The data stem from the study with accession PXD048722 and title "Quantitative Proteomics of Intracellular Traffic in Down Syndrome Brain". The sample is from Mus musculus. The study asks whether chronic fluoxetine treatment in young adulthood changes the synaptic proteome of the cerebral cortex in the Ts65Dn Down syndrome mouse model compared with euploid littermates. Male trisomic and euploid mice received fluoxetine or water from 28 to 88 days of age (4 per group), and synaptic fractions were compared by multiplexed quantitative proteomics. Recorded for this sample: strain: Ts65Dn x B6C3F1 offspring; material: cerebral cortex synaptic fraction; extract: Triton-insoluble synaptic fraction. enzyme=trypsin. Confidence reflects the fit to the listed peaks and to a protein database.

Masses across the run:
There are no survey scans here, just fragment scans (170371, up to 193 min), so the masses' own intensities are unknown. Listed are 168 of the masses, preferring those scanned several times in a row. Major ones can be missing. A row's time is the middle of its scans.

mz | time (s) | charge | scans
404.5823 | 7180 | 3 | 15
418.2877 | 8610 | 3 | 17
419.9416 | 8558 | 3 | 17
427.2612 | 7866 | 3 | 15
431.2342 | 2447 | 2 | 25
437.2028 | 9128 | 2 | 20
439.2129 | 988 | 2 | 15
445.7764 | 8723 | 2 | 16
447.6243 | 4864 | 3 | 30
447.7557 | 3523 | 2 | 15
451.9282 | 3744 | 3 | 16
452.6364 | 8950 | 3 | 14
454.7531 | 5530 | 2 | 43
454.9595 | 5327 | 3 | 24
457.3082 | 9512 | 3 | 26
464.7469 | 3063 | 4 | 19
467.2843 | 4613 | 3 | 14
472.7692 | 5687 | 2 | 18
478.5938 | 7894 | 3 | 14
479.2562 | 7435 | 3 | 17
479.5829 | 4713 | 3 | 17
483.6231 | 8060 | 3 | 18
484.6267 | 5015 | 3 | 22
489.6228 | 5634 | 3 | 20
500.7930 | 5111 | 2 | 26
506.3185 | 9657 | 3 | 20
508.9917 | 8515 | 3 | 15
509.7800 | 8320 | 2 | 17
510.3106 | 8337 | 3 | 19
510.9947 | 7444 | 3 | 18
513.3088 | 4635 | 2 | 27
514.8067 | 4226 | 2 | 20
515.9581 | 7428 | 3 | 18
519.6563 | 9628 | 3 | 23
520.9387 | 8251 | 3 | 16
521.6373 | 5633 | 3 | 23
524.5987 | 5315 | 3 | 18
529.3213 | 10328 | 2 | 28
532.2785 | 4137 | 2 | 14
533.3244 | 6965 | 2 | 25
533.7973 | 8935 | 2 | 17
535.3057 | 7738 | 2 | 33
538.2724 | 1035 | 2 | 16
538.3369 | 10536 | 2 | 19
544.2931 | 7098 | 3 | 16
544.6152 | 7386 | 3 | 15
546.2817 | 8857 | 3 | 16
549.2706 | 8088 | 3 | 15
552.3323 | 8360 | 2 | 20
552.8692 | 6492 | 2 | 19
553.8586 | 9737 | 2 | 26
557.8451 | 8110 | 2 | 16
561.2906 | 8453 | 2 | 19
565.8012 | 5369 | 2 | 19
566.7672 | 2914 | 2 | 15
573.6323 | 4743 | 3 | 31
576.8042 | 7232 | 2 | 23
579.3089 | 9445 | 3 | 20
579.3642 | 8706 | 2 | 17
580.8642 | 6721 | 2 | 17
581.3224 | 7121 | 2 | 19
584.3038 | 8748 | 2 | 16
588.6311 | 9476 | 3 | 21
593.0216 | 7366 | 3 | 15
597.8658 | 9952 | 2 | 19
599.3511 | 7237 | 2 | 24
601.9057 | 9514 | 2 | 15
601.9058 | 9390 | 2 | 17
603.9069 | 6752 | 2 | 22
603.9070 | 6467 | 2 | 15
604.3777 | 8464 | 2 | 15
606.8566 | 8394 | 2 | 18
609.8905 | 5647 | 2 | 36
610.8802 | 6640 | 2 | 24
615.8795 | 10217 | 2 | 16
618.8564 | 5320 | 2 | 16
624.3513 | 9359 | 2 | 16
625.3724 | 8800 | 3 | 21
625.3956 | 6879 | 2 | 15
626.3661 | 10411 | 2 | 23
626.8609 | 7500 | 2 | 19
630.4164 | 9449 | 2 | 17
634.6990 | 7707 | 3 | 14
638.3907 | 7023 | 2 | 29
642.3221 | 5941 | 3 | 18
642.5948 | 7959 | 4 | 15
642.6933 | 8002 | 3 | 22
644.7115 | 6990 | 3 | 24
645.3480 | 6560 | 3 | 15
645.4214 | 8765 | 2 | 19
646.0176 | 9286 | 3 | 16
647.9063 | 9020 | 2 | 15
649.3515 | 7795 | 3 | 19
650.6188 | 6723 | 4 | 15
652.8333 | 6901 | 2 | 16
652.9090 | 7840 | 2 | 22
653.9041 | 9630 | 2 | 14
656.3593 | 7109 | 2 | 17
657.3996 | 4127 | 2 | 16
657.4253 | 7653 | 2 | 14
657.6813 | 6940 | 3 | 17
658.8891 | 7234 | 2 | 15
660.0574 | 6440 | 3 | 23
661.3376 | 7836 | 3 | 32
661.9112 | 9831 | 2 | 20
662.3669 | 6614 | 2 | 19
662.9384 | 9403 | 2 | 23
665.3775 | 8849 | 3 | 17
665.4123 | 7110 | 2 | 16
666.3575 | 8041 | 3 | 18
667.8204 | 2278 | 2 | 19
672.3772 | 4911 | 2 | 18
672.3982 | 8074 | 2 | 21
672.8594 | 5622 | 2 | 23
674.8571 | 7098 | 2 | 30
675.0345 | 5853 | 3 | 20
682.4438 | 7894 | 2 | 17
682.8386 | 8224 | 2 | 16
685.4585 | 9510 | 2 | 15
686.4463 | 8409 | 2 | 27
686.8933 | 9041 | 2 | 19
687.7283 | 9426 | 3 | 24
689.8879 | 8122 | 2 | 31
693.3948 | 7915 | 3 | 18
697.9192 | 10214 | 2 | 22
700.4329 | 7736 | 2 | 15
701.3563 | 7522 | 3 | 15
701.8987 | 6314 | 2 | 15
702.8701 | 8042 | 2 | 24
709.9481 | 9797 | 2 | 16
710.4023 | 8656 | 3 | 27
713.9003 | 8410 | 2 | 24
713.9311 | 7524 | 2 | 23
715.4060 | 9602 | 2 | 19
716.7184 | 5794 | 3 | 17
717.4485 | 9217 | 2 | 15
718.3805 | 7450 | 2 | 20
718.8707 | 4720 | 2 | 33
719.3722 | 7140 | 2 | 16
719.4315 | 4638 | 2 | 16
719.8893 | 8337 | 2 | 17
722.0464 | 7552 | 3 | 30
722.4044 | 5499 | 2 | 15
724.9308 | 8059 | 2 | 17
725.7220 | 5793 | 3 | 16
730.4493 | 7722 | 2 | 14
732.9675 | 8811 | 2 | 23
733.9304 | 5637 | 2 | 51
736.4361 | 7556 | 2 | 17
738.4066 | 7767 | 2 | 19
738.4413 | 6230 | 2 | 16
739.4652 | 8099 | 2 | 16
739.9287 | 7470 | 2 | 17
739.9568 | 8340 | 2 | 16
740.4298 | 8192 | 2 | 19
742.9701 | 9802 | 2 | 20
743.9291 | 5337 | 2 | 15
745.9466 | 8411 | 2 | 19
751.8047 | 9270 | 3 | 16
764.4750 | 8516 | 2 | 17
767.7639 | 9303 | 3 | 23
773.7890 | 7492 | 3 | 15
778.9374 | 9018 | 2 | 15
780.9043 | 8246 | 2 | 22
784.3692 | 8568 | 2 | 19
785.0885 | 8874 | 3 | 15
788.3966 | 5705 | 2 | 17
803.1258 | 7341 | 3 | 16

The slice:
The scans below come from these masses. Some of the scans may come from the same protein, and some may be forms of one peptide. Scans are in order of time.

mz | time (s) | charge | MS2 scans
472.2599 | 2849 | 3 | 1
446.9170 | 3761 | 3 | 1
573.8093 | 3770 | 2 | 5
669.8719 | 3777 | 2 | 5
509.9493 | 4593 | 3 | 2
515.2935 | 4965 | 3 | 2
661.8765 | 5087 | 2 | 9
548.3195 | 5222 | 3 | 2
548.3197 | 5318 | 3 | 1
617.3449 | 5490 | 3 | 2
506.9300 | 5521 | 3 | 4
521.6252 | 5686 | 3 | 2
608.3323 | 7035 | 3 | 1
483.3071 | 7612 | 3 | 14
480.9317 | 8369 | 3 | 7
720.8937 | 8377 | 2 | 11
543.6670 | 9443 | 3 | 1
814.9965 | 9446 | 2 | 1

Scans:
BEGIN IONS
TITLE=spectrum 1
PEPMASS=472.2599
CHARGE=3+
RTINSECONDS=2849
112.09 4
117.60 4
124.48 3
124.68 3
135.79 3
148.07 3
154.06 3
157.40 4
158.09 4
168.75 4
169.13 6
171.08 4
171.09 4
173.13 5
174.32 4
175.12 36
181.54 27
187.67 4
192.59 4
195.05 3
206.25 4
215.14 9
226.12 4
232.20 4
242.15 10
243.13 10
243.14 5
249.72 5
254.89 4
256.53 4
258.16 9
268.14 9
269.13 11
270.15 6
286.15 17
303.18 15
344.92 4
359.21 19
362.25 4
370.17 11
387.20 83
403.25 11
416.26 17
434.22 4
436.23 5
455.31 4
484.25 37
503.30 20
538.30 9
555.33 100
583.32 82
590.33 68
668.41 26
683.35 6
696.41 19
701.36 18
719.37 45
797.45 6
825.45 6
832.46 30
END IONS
Marked peaks: a5 (555.33), b3 (387.20), b5 (583.32), y5 (590.33), y6 (719.37), b4 (484.25), y1 (175.12), y7 (832.46), a6 (668.41), y4 (503.30), a3 (359.21), b6 (696.41), y6-H2O (701.36), y3 (416.26), y2-NH3 (286.15), y2 (303.18), b3-NH3 (370.17), LQ internal (242.15), LE internal (243.13), b2 (258.16), LE-CO internal (215.14), b7 (825.45), a7 (797.45), y4-H2O^2 (243.14), y1-NH3 (158.09), immonium R-NH3 (112.09)
Candidates, best first:
#1 RTEPVLESSLQR | confident, 99%
Source protein: Traf2 and NCK-interacting protein kinase (Tnik, P83510)

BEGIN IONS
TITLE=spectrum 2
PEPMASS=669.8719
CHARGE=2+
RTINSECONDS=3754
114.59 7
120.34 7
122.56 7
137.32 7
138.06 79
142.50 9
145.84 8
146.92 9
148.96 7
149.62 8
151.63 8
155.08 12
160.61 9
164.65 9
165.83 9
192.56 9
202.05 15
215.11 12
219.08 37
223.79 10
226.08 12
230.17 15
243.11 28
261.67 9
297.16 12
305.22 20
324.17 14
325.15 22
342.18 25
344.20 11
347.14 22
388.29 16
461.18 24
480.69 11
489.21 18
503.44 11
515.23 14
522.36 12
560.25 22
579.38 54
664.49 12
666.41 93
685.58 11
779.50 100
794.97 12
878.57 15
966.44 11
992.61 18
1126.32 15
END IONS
Marked peaks: y5 (779.50), y4 (666.41), y3 (579.38), b2 (219.08), QN internal (243.11), QNV internal (342.18), b4 (461.18), b3 (347.14), b5 (560.25), tag ion (305.22), y7 (992.61), M(ox)QNV internal (489.21), y6 (878.57), b2-CH4SO (155.08), y2 (522.36), QN-CO internal (215.11)
Candidates, best first:
#1 AM(ox)QNVLSGK(tmtpro)A | confident, 99%
Source protein: NADH dehydrogenase [ubiquinone] 1 alpha subcomplex subunit 2 (Ndufa2, Q9CQ75)

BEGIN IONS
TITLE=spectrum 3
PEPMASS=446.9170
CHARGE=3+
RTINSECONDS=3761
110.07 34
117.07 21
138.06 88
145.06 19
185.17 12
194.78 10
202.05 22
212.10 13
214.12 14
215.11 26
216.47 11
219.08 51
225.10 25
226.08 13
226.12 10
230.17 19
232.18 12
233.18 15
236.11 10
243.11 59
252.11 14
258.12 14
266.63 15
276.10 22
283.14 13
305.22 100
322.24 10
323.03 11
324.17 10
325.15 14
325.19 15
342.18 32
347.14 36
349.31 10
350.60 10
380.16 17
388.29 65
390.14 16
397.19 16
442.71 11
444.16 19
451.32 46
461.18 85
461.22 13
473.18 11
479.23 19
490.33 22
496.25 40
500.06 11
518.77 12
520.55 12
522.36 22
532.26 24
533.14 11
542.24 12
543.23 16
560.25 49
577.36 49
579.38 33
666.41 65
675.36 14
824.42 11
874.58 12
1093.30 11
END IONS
Same neutral mass as scan 2, in a different charge state and at about the same time. Recurring here: scan 2's b2, b3, b4, b5, y2, y3 and y4.
Marked peaks: tag ion (305.22), b4 (461.18), y4 (666.41), b2 (219.08), SGK(tmtpro) internal (577.36), b5 (560.25), b5-CH4SO (496.25), b3 (347.14), y3 (579.38), QNV internal (342.18), a5 (532.26), y2 (522.36), b4-NH3 (444.16), b4-CH4SO (397.19), b5-NH3 (543.23), M(ox)QN internal (390.14), b3-CH4SO (283.14), b5-H2O (542.24)
Candidates, best first:
#1 AM(ox)QNVLSGK(tmtpro)A | confident, 99%
Source protein: NADH dehydrogenase [ubiquinone] 1 alpha subcomplex subunit 2 (Ndufa2, Q9CQ75)

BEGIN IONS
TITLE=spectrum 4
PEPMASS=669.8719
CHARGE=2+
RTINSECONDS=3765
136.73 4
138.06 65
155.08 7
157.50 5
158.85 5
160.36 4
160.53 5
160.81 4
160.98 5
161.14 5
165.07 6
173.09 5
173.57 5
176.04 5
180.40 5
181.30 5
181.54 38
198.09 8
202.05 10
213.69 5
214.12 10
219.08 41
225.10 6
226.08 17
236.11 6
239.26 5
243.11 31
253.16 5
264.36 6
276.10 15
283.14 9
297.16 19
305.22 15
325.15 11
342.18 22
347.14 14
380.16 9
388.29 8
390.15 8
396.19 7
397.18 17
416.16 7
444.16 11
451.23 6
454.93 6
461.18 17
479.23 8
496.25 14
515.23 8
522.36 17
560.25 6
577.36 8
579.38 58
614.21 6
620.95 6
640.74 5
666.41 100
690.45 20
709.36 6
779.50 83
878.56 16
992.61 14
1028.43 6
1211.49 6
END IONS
The same precursor as scan 2 and at about the same time. Recurring here: that scan's b4, b5, y2, y3, y4, y5, y6 and y7.
Marked peaks: y4 (666.41), y5 (779.50), y3 (579.38), b2 (219.08), QN internal (243.11), QNV internal (342.18), LSGK(tmtpro) internal (690.45), b4-CH4SO (397.18), y2 (522.36), b4 (461.18), y6 (878.56), tag ion (305.22), M(ox)Q internal (276.10), b5-CH4SO (496.25), y7 (992.61), b3 (347.14), b4-NH3 (444.16), NV internal (214.12), b3-CH4SO (283.14), SGK(tmtpro) internal (577.36), M(ox)QN internal (390.15), b2-CH4SO (155.08), b5 (560.25)
Candidates, best first:
#1 AM(ox)QNVLSGK(tmtpro)A | confident, 99%
Source protein: NADH dehydrogenase [ubiquinone] 1 alpha subcomplex subunit 2 (Ndufa2, Q9CQ75)

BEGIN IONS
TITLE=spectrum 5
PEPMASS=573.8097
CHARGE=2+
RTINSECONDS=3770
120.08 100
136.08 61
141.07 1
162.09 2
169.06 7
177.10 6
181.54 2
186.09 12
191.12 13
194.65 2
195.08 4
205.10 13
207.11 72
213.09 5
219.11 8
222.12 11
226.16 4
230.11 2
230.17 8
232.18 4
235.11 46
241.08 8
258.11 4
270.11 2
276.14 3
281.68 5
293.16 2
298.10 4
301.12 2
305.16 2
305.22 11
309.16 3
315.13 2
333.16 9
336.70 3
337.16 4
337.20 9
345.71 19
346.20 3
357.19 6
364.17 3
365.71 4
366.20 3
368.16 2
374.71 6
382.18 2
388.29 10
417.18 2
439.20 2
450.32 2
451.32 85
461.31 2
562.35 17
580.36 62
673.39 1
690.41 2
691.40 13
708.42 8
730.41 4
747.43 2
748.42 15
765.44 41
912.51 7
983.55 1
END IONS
Marked peaks: immonium F (120.08), y1 (451.32), a2 (207.11), y2 (580.36), immonium Y (136.08), b2 (235.11), y4 (765.44), y2-H2O (562.35), y4-NH3 (748.42), AF-CO internal (191.12), y3-NH3 (691.40), FG internal (205.10), GQ internal (186.09), tag ion (305.22), FGQ internal (333.16), y3 (708.42), AF internal (219.11), y5 (912.51), FG-CO internal (177.10), y4-NH3^2 (374.71), QE internal (258.11), AFG internal (276.14), b3-H2O (364.17), GQE internal (315.13), y3-H2O (690.41), b3 (382.18), y4-H2O (747.43), b4 (439.20), QE-CO internal (230.11), y6 (983.55)
Candidates, best first:
#1 YAFGQEK(tmtpro) | confident, 99%
Source protein: NADH dehydrogenase [ubiquinone] 1 alpha subcomplex subunit 2 (Ndufa2, Q9CQ75)

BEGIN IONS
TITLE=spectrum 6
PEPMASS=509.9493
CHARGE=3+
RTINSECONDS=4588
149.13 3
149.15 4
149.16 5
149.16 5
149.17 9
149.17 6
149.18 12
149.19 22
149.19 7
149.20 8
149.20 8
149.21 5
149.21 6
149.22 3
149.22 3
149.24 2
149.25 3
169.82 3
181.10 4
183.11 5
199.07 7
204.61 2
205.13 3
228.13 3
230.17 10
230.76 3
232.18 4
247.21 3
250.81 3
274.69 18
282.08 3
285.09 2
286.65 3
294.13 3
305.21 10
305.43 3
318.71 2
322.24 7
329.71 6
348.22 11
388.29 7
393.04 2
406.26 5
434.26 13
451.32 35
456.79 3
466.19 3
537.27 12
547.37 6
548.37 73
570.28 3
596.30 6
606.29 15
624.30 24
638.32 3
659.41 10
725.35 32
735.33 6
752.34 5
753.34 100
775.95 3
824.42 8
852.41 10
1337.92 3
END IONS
Marked peaks: b4 (753.34), y2 (548.37), y1 (451.32), a4 (725.35), b3 (624.30), y2^2 (274.69), b3-H2O (606.29), b1 (434.26), b2 (537.27), b5 (852.41), tag ion (305.21), y3-NH3 (659.41), a5 (824.42), b4-H2O (735.33), a3 (596.30), a1 (406.26), VQ internal (228.13)
Candidates, best first:
#1 (tmtpro)-ECSEVQPK(tmtpro) | confident, 99%
Source protein: NADH dehydrogenase [ubiquinone] 1 alpha subcomplex subunit 2 (Ndufa2, Q9CQ75)

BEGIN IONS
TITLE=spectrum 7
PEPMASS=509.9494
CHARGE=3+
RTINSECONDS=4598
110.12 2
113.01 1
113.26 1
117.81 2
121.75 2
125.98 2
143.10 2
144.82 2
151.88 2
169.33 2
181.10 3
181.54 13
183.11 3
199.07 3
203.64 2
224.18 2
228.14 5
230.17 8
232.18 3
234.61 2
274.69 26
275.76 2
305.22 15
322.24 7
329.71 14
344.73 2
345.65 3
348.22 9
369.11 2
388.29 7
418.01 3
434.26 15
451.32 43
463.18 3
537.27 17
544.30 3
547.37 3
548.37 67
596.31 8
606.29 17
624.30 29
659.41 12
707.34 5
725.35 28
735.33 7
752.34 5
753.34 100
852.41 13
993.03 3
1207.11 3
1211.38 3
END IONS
Same precursor as scan 6 and at about the same time. Recurring here: scan 6's b1, b2, b3, b4, b5, y1, y2 and y2^2.
Marked peaks: b4 (753.34), y2 (548.37), y1 (451.32), b3 (624.30), a4 (725.35), y2^2 (274.69), b2 (537.27), b3-H2O (606.29), tag ion (305.22), b1 (434.26), b5 (852.41), y3-NH3 (659.41), a3 (596.31), b4-H2O (735.33), VQ internal (228.14)
Candidates, best first:
#1 (tmtpro)-ECSEVQPK(tmtpro) | confident, 99%
Source protein: NADH dehydrogenase [ubiquinone] 1 alpha subcomplex subunit 2 (Ndufa2, Q9CQ75)

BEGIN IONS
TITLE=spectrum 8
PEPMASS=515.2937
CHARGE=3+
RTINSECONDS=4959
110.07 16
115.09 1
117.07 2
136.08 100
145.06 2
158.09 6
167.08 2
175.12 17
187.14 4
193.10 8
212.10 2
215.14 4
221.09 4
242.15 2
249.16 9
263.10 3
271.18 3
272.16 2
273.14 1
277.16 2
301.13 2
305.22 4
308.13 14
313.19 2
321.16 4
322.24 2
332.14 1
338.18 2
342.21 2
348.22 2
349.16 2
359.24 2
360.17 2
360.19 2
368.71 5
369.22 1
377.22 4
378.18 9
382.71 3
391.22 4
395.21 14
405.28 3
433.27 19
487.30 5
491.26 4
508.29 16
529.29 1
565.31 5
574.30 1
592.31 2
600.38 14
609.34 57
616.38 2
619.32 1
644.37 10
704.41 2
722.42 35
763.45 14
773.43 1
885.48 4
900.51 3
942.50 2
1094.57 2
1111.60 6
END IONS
Marked peaks: immonium Y (136.08), b1 (433.27), y1 (175.12), immonium H (110.07), y5 (600.38), y6 (763.45), b3 (644.37), YL-CO internal (249.16), y1-NH3 (158.09), y9 (1111.60), y4 (487.30), b4^2 (391.22), tag ion (305.22), y7 (900.51), a1 (405.28), b4-NH3^2 (382.71), y2-NH3 (271.18), PN internal (212.10), YL internal (277.16), HY internal (301.13), LQA internal (313.19), LQ internal (242.15), y3-NH3 (342.21), a3 (616.38), y3 (359.24), PNH internal (349.16), y9-NH3 (1094.57), b6^2 (529.29), HY-CO internal (273.14)
Candidates, best first:
#1 (tmtpro)-QPNHYLQALR | confident, 99%
Source protein: Copine-6 (Cpne6, Q9Z140)

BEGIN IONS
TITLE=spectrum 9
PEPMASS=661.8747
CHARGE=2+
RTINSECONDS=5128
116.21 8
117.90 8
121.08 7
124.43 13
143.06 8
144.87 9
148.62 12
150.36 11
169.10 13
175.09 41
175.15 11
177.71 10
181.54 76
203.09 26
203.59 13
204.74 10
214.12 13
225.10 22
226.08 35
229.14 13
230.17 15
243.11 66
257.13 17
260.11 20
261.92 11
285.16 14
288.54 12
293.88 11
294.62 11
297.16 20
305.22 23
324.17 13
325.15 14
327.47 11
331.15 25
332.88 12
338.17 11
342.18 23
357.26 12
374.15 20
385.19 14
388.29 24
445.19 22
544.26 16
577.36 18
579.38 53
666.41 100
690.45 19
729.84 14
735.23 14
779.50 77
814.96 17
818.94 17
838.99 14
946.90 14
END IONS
Against scan 3, this peptide measures about 15.99 Da lighter. Recurring here: scan 3's y3 and y4. Shifted by that mass: that scan's b2 to 203.09, b3 to 331.15, b4 to 445.19, b5 to 544.26.
Marked peaks: y4 (666.41), y5 (779.50), y3 (579.38), a2 (175.09), b2 (203.09), b3 (331.15), QNV internal (342.18), tag ion (305.22), b4 (445.19), MQN internal (374.15), LSGK(tmtpro) internal (690.45), SGK(tmtpro) internal (577.36), b5 (544.26)
Candidates, best first:
#1 AMQNVLSGK(tmtpro)A | confident, 99%
Source protein: NADH dehydrogenase [ubiquinone] 1 alpha subcomplex subunit 2 (Ndufa2, Q9CQ75)

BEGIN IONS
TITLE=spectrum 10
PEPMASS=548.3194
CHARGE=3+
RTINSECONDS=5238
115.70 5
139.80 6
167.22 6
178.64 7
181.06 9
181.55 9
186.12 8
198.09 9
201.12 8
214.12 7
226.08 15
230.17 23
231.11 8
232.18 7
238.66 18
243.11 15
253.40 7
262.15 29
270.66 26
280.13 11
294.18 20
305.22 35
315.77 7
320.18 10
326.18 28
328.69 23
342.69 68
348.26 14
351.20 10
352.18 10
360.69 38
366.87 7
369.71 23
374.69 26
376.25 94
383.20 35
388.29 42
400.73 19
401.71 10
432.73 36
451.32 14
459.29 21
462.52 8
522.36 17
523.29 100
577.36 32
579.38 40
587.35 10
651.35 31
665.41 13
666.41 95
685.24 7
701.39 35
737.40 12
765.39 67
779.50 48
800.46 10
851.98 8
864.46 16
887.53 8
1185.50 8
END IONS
Relative to scan 2, this peptide measures about 304.21 Da heavier. The peaks in common include that scan's y2, y3, y4 and y5. Moved by the same mass: that scan's b2 to 523.29, b3 to 651.35, b4 to 765.39, b5 to 864.46.
Marked peaks: b2 (523.29), y4 (666.41), b1 (376.25), b4 (765.39), y5 (779.50), y3 (579.38), tag ion (305.22), b4-CH4SO (701.39), SGK(tmtpro) internal (577.36), b3 (651.35), b2-CH4SO (459.29), y2 (522.36), b5 (864.46), a1 (348.26), a4 (737.40), b3-CH4SO (587.35), b5-CH4SO (800.46)
Candidates, best first:
#1 (tmtpro)-AM(ox)QNVLSGK(tmtpro)A | confident, 99%
Source protein: NADH dehydrogenase [ubiquinone] 1 alpha subcomplex subunit 2 (Ndufa2, Q9CQ75)

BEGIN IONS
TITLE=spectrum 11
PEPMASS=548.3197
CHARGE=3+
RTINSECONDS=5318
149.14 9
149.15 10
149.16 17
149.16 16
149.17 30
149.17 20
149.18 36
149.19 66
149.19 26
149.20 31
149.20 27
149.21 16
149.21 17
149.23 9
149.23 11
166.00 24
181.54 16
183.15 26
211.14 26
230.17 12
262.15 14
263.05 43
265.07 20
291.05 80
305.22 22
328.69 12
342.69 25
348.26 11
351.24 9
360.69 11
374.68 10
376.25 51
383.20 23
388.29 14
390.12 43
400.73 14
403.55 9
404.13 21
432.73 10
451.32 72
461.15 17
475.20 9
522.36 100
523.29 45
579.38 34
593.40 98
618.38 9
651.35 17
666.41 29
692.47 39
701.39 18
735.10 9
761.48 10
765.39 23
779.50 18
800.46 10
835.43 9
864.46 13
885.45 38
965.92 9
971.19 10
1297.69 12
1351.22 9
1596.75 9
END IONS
Same precursor as scan 10. Recurring here: scan 10's b2, b3, b4, b5, y2, y3, y4 and y5.
Marked peaks: y2 (522.36), b1 (376.25), b2 (523.29), y3 (579.38), y4 (666.41), b4 (765.39), tag ion (305.22), b4-CH4SO (701.39), y5 (779.50), b3 (651.35), b5 (864.46), a1 (348.26), b5-CH4SO (800.46), y5-H2O (761.48)
Candidates, best first:
#1 (tmtpro)-AM(ox)QNVLSGK(tmtpro)A | confident, 99%
Source protein: NADH dehydrogenase [ubiquinone] 1 alpha subcomplex subunit 2 (Ndufa2, Q9CQ75)

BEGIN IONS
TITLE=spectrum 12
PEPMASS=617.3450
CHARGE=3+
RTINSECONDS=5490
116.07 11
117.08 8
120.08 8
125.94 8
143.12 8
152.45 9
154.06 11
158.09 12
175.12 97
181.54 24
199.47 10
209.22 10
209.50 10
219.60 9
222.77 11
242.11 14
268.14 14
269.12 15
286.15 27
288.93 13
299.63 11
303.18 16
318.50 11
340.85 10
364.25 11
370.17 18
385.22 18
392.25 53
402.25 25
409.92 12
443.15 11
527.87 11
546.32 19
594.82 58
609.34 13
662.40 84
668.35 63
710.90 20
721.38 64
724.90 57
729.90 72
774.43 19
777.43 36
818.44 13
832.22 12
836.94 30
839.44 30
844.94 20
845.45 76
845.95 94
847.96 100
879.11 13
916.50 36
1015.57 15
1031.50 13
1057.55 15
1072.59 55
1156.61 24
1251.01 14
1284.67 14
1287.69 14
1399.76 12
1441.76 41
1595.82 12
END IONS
Marked peaks: y1 (175.12), y5 (662.40), y13^2 (729.90), y13-NH3^2 (721.38), b10^2 (668.35), b9^2 (594.82), b11^2 (724.90), y9-NH3 (1072.59), b1 (392.25), y13-NH3 (1441.76), y7-NH3 (916.50), y6 (777.43), y2-NH3 (286.15), y3 (402.25), b12^2 (774.43), b3 (546.32), y3-NH3 (385.22), PGSQ internal (370.17), y2 (303.18), y8-NH3 (1015.57), PGS internal (242.11), y11-NH3 (1287.69), b6 (818.44), y10^2 (609.34), y1-NH3 (158.09), a1 (364.25), immonium F (120.08)
Candidates, best first:
#1 (tmtpro)-SPGSQGVRDFIVQR | confident, 99%
Source protein: NADH dehydrogenase [ubiquinone] 1 alpha subcomplex subunit 2 (Ndufa2, Q9CQ75)

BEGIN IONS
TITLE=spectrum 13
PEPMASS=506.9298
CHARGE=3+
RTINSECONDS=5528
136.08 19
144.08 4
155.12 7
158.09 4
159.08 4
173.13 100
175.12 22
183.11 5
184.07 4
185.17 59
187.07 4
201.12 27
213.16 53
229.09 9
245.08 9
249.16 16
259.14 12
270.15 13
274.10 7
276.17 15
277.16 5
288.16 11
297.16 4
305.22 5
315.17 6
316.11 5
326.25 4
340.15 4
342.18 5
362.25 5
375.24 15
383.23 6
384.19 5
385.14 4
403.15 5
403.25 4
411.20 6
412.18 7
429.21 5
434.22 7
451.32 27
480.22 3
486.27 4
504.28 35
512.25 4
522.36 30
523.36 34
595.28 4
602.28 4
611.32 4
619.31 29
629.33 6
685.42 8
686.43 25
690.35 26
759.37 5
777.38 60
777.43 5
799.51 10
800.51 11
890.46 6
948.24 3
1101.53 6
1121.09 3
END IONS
Marked peaks: a2 (173.13), y7 (777.38), y4 (504.28), y5 (619.31), b2 (201.12), y6 (690.35), y1 (175.12), y2 (276.17), y3 (375.24), b3-H2O (270.15), y2-NH3 (259.14), b3 (288.16), DE internal (245.08), NN internal (229.09), SAD internal (274.10), y8 (890.46), SLN internal (315.17), b4-H2O (383.23), b6 (629.33), y10-NH3 (1101.53), b2-H2O (183.11), y7-H2O (759.37), LNN internal (342.18), SADE internal (403.15), SLNN internal (429.21), ADE internal (316.11), y5-NH3 (602.28), y4-H2O (486.27), b6-H2O (611.32), SA internal (159.08), y1-NH3 (158.09), SLN-H2O internal (297.16), AD internal (187.07)
Candidates, best first:
#1 TVSLNNLSADEVTR | confident, 99%
Source protein: NADH dehydrogenase [ubiquinone] 1 alpha subcomplex subunit 2 (Ndufa2, Q9CQ75)

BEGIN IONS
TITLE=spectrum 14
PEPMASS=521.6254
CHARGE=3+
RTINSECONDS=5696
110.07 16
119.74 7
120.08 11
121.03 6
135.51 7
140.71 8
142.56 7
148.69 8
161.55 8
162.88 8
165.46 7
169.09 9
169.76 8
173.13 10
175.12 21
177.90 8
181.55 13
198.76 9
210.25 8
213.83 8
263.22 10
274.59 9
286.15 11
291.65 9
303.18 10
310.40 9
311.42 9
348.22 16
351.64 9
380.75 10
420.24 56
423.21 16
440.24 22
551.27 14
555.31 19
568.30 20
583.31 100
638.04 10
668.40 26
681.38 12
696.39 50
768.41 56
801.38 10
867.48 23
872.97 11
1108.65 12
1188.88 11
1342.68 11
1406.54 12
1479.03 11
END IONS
Marked peaks: b2 (583.31), y6 (768.41), b1 (420.24), b3 (696.39), a3 (668.40), y7 (867.48), y3 (440.24), y1 (175.12), y4 (568.30), a2 (555.31), y3-NH3 (423.21), immonium H (110.07), y4-NH3 (551.27), y5 (681.38), y2-NH3 (286.15), y2 (303.18)
Candidates, best first:
#1 (tmtpro)-DYLVSLQHQR | confident, 99%
Source protein: Traf2 and NCK-interacting protein kinase (Tnik, P83510)

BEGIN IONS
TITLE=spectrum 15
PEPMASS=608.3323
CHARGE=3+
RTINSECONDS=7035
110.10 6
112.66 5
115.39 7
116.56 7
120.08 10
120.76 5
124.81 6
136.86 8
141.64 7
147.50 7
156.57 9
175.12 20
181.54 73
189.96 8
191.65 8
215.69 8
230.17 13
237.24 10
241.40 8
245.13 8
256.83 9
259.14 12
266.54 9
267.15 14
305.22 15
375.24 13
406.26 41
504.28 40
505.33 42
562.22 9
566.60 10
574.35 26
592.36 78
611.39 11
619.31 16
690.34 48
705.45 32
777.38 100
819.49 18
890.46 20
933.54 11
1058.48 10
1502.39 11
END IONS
Against scan 13, this peptide measures about 304.21 Da heavier. The peaks in common include scan 13's y1, y3, y4, y5, y6, y7 and y8. Moved by the same mass: scan 13's b2 to 505.33, b3 to 592.36, b6 to 933.54.
Marked peaks: y7 (777.38), b3 (592.36), y6 (690.34), b2 (505.33), b1 (406.26), y4 (504.28), b4 (705.45), b3-H2O (574.35), y8 (890.46), y1 (175.12), b5 (819.49), y5 (619.31), tag ion (305.22), y3 (375.24), y2-NH3 (259.14), b6 (933.54)
Candidates, best first:
#1 (tmtpro)-TVSLNNLSADEVTR | confident, 99%
Source protein: NADH dehydrogenase [ubiquinone] 1 alpha subcomplex subunit 2 (Ndufa2, Q9CQ75)

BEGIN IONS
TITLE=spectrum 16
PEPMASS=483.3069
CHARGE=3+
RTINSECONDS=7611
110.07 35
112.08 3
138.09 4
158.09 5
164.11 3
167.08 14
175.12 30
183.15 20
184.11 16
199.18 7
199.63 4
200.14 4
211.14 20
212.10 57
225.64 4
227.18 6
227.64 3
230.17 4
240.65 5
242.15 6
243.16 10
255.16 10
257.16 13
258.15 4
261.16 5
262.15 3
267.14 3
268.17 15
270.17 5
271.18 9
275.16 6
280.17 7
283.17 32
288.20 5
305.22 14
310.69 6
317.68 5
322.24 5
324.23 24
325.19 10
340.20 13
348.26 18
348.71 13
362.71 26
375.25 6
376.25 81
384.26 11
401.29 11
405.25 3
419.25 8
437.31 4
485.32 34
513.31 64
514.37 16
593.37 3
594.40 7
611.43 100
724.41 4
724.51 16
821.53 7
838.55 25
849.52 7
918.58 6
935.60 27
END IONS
Marked peaks: y5 (611.43), b1 (376.25), b2 (513.31), PN internal (212.10), immonium H (110.07), a2 (485.32), y1 (175.12), y8 (935.60), b4^2 (362.71), y7 (838.55), LPI internal (324.23), LP-CO internal (183.15), LP internal (211.14), a1 (348.26), y6 (724.51), y4 (514.37), PN-CO internal (184.11), tag ion (305.22), b2^2 (257.16), y3 (401.29), y3-NH3 (384.26), PNL internal (325.19), y2-NH3 (271.18), b5^2 (419.25), y7-NH3 (821.53), IL-CO internal (199.18), y5-NH3 (594.40), IL internal (227.18), y8-NH3 (918.58), y1-NH3 (158.09), y2 (288.20), LPIL internal (437.31), b4 (724.41)
Candidates, best first:
#1 (tmtpro)-AHPNLPILIR | confident, 99%
Source protein: NADH dehydrogenase [ubiquinone] 1 alpha subcomplex subunit 2 (Ndufa2, Q9CQ75)

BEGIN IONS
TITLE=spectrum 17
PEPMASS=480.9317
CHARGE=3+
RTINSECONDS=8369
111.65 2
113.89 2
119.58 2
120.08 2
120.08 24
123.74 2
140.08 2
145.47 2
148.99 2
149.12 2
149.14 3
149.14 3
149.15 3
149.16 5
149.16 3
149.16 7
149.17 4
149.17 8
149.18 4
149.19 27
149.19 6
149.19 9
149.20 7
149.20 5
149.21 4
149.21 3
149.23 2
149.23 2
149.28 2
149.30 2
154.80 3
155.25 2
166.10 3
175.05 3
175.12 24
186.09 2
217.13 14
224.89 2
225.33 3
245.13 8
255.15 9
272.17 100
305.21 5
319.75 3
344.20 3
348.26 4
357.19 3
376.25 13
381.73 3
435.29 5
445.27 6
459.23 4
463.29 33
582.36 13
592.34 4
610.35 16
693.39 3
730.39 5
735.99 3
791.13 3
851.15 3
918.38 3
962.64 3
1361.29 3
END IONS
Marked peaks: y2 (272.17), b2 (463.29), y1 (175.12), immonium F (120.08), b3 (610.35), PF-CO internal (217.13), b1 (376.25), a3 (582.36), y2-NH3 (255.15), PF internal (245.13), b2-H2O (445.27), y6 (730.39), tag ion (305.21), a2 (435.29), b3-H2O (592.34), PFVD internal (459.23), a1 (348.26), b4-H2O (693.39), PFV internal (344.20)
Candidates, best first:
#1 (tmtpro)-ASFTPFVDPR | confident, 99%
Source protein: Traf2 and NCK-interacting protein kinase (Tnik, P83510)

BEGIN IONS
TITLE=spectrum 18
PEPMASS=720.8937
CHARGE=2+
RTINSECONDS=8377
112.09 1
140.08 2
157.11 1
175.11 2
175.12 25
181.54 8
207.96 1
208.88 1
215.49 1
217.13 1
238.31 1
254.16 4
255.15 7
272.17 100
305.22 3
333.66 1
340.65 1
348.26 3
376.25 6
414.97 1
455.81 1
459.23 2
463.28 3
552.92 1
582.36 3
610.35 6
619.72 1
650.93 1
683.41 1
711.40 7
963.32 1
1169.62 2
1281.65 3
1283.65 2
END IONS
The same neutral mass as scan 17, in a different charge state and at about the same time. Shared peaks include that scan's b1, b2, b3, y1 and y2.
Marked peaks: y2 (272.17), y1 (175.12), y2-NH3 (255.15), b4 (711.40), b1 (376.25), b3 (610.35), y2-H2O (254.16), tag ion (305.22), b2 (463.28), a3 (582.36), a1 (348.26), PFVD internal (459.23), b8 (1169.62), a4 (683.41), y1-H2O (157.11), immonium R-NH3 (112.09)
Candidates, best first:
#1 (tmtpro)-ASFTPFVDPR | confident, 99%
Source protein: Traf2 and NCK-interacting protein kinase (Tnik, P83510)

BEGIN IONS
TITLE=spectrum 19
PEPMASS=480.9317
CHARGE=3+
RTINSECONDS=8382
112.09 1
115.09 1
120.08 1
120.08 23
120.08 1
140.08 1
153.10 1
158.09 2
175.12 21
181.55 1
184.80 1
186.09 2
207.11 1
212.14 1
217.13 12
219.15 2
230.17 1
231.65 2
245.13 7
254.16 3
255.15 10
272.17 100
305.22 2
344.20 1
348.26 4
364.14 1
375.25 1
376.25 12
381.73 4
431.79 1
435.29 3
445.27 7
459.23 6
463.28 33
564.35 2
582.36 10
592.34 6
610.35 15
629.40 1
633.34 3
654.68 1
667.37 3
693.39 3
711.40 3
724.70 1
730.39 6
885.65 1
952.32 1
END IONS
Same precursor as scan 17 and at about the same time. Recurring here: that scan's b1, b2, b3, y1, y2 and y6.
Marked peaks: y2 (272.17), b2 (463.28), immonium F (120.08), y1 (175.12), b3 (610.35), PF-CO internal (217.13), b1 (376.25), y2-NH3 (255.15), a3 (582.36), b2-H2O (445.27), PF internal (245.13), b3-H2O (592.34), y6 (730.39), PFVD internal (459.23), a1 (348.26), y2-H2O (254.16), b4 (711.40), a2 (435.29), y5 (633.34), b4-H2O (693.39), tag ion (305.22), y1-NH3 (158.09), immonium R-NH3 (112.09), PFV internal (344.20)
Candidates, best first:
#1 (tmtpro)-ASFTPFVDPR | confident, 99%
Source protein: Traf2 and NCK-interacting protein kinase (Tnik, P83510)

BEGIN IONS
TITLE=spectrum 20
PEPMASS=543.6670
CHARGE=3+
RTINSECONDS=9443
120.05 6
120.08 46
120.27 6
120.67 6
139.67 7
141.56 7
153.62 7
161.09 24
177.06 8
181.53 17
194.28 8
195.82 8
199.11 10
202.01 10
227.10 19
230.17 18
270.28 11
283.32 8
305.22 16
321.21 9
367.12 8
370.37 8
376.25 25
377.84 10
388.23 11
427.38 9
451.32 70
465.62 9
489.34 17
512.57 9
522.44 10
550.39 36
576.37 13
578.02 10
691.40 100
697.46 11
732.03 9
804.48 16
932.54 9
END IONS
Marked peaks: b4 (691.40), y1 (451.32), immonium F (120.08), y2 (550.39), b1 (376.25), b2 (489.34), b5 (804.48), tag ion (305.22), b3 (576.37), y3 (697.46), b6 (932.54)
Candidates, best first:
#1 (tmtpro)-ALSDLQFVK(tmtpro) | confident, 99%
Source protein: Metal transporter CNNM2 (Cnnm2, Q3TWN3)

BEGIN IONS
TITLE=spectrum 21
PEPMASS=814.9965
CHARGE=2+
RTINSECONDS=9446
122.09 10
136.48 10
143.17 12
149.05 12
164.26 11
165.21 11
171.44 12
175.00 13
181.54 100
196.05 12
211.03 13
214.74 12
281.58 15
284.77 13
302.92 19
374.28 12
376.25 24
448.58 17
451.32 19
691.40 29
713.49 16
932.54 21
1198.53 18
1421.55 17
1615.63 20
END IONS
Same neutral mass as scan 20, at another charge and at about the same time. Shared peaks include that scan's b1, b4, b6 and y1.
Marked peaks: b4 (691.40), b1 (376.25), b6 (932.54), y1 (451.32)
Candidates, best first:
#1 (tmtpro)-ALSDLQFVK(tmtpro) | confident, 98%
Source protein: Metal transporter CNNM2 (Cnnm2, Q3TWN3)

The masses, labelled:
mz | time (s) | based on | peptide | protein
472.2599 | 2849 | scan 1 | RTEPVLESSLQR | Tnik
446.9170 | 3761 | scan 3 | AM(ox)QNVLSGK(tmtpro)A | Ndufa2
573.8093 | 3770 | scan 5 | YAFGQEK(tmtpro) | Ndufa2
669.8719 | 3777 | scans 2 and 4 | AM(ox)QNVLSGK(tmtpro)A | Ndufa2
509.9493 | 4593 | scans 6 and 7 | (tmtpro)-ECSEVQPK(tmtpro) | Ndufa2
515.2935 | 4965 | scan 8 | (tmtpro)-QPNHYLQALR | Cpne6
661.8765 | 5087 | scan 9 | AMQNVLSGK(tmtpro)A | Ndufa2
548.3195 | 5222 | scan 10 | (tmtpro)-AM(ox)QNVLSGK(tmtpro)A | Ndufa2
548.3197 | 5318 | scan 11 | (tmtpro)-AM(ox)QNVLSGK(tmtpro)A | Ndufa2
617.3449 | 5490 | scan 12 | (tmtpro)-SPGSQGVRDFIVQR | Ndufa2
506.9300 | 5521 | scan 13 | TVSLNNLSADEVTR | Ndufa2
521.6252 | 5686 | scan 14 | (tmtpro)-DYLVSLQHQR | Tnik
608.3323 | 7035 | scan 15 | (tmtpro)-TVSLNNLSADEVTR | Ndufa2
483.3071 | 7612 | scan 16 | (tmtpro)-AHPNLPILIR | Ndufa2
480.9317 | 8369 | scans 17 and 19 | (tmtpro)-ASFTPFVDPR | Tnik
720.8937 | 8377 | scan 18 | (tmtpro)-ASFTPFVDPR | Tnik
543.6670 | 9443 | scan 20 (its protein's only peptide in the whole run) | (tmtpro)-ALSDLQFVK(tmtpro) | Cnnm2 (rests on one peptide)
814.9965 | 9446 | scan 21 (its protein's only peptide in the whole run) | (tmtpro)-ALSDLQFVK(tmtpro) | Cnnm2 (rests on one peptide)

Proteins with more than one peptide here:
- Scans 1, 14, 17, 18 and 19: 3 peptides of Traf2 and NCK-interacting protein kinase (Tnik, P83510). These scans cover residues 469-478, 684-695 and 934-943 of its 1323 residues.
- Scans 2, 3, 4, 5, 6, 7, 9, 10, 11, 12, 13, 15 and 16: 6 peptides of NADH dehydrogenase [ubiquinone] 1 alpha subcomplex subunit 2 (Ndufa2, Q9CQ75). These scans cover residues 27-40, 47-64 and 69-99 of its 99 residues.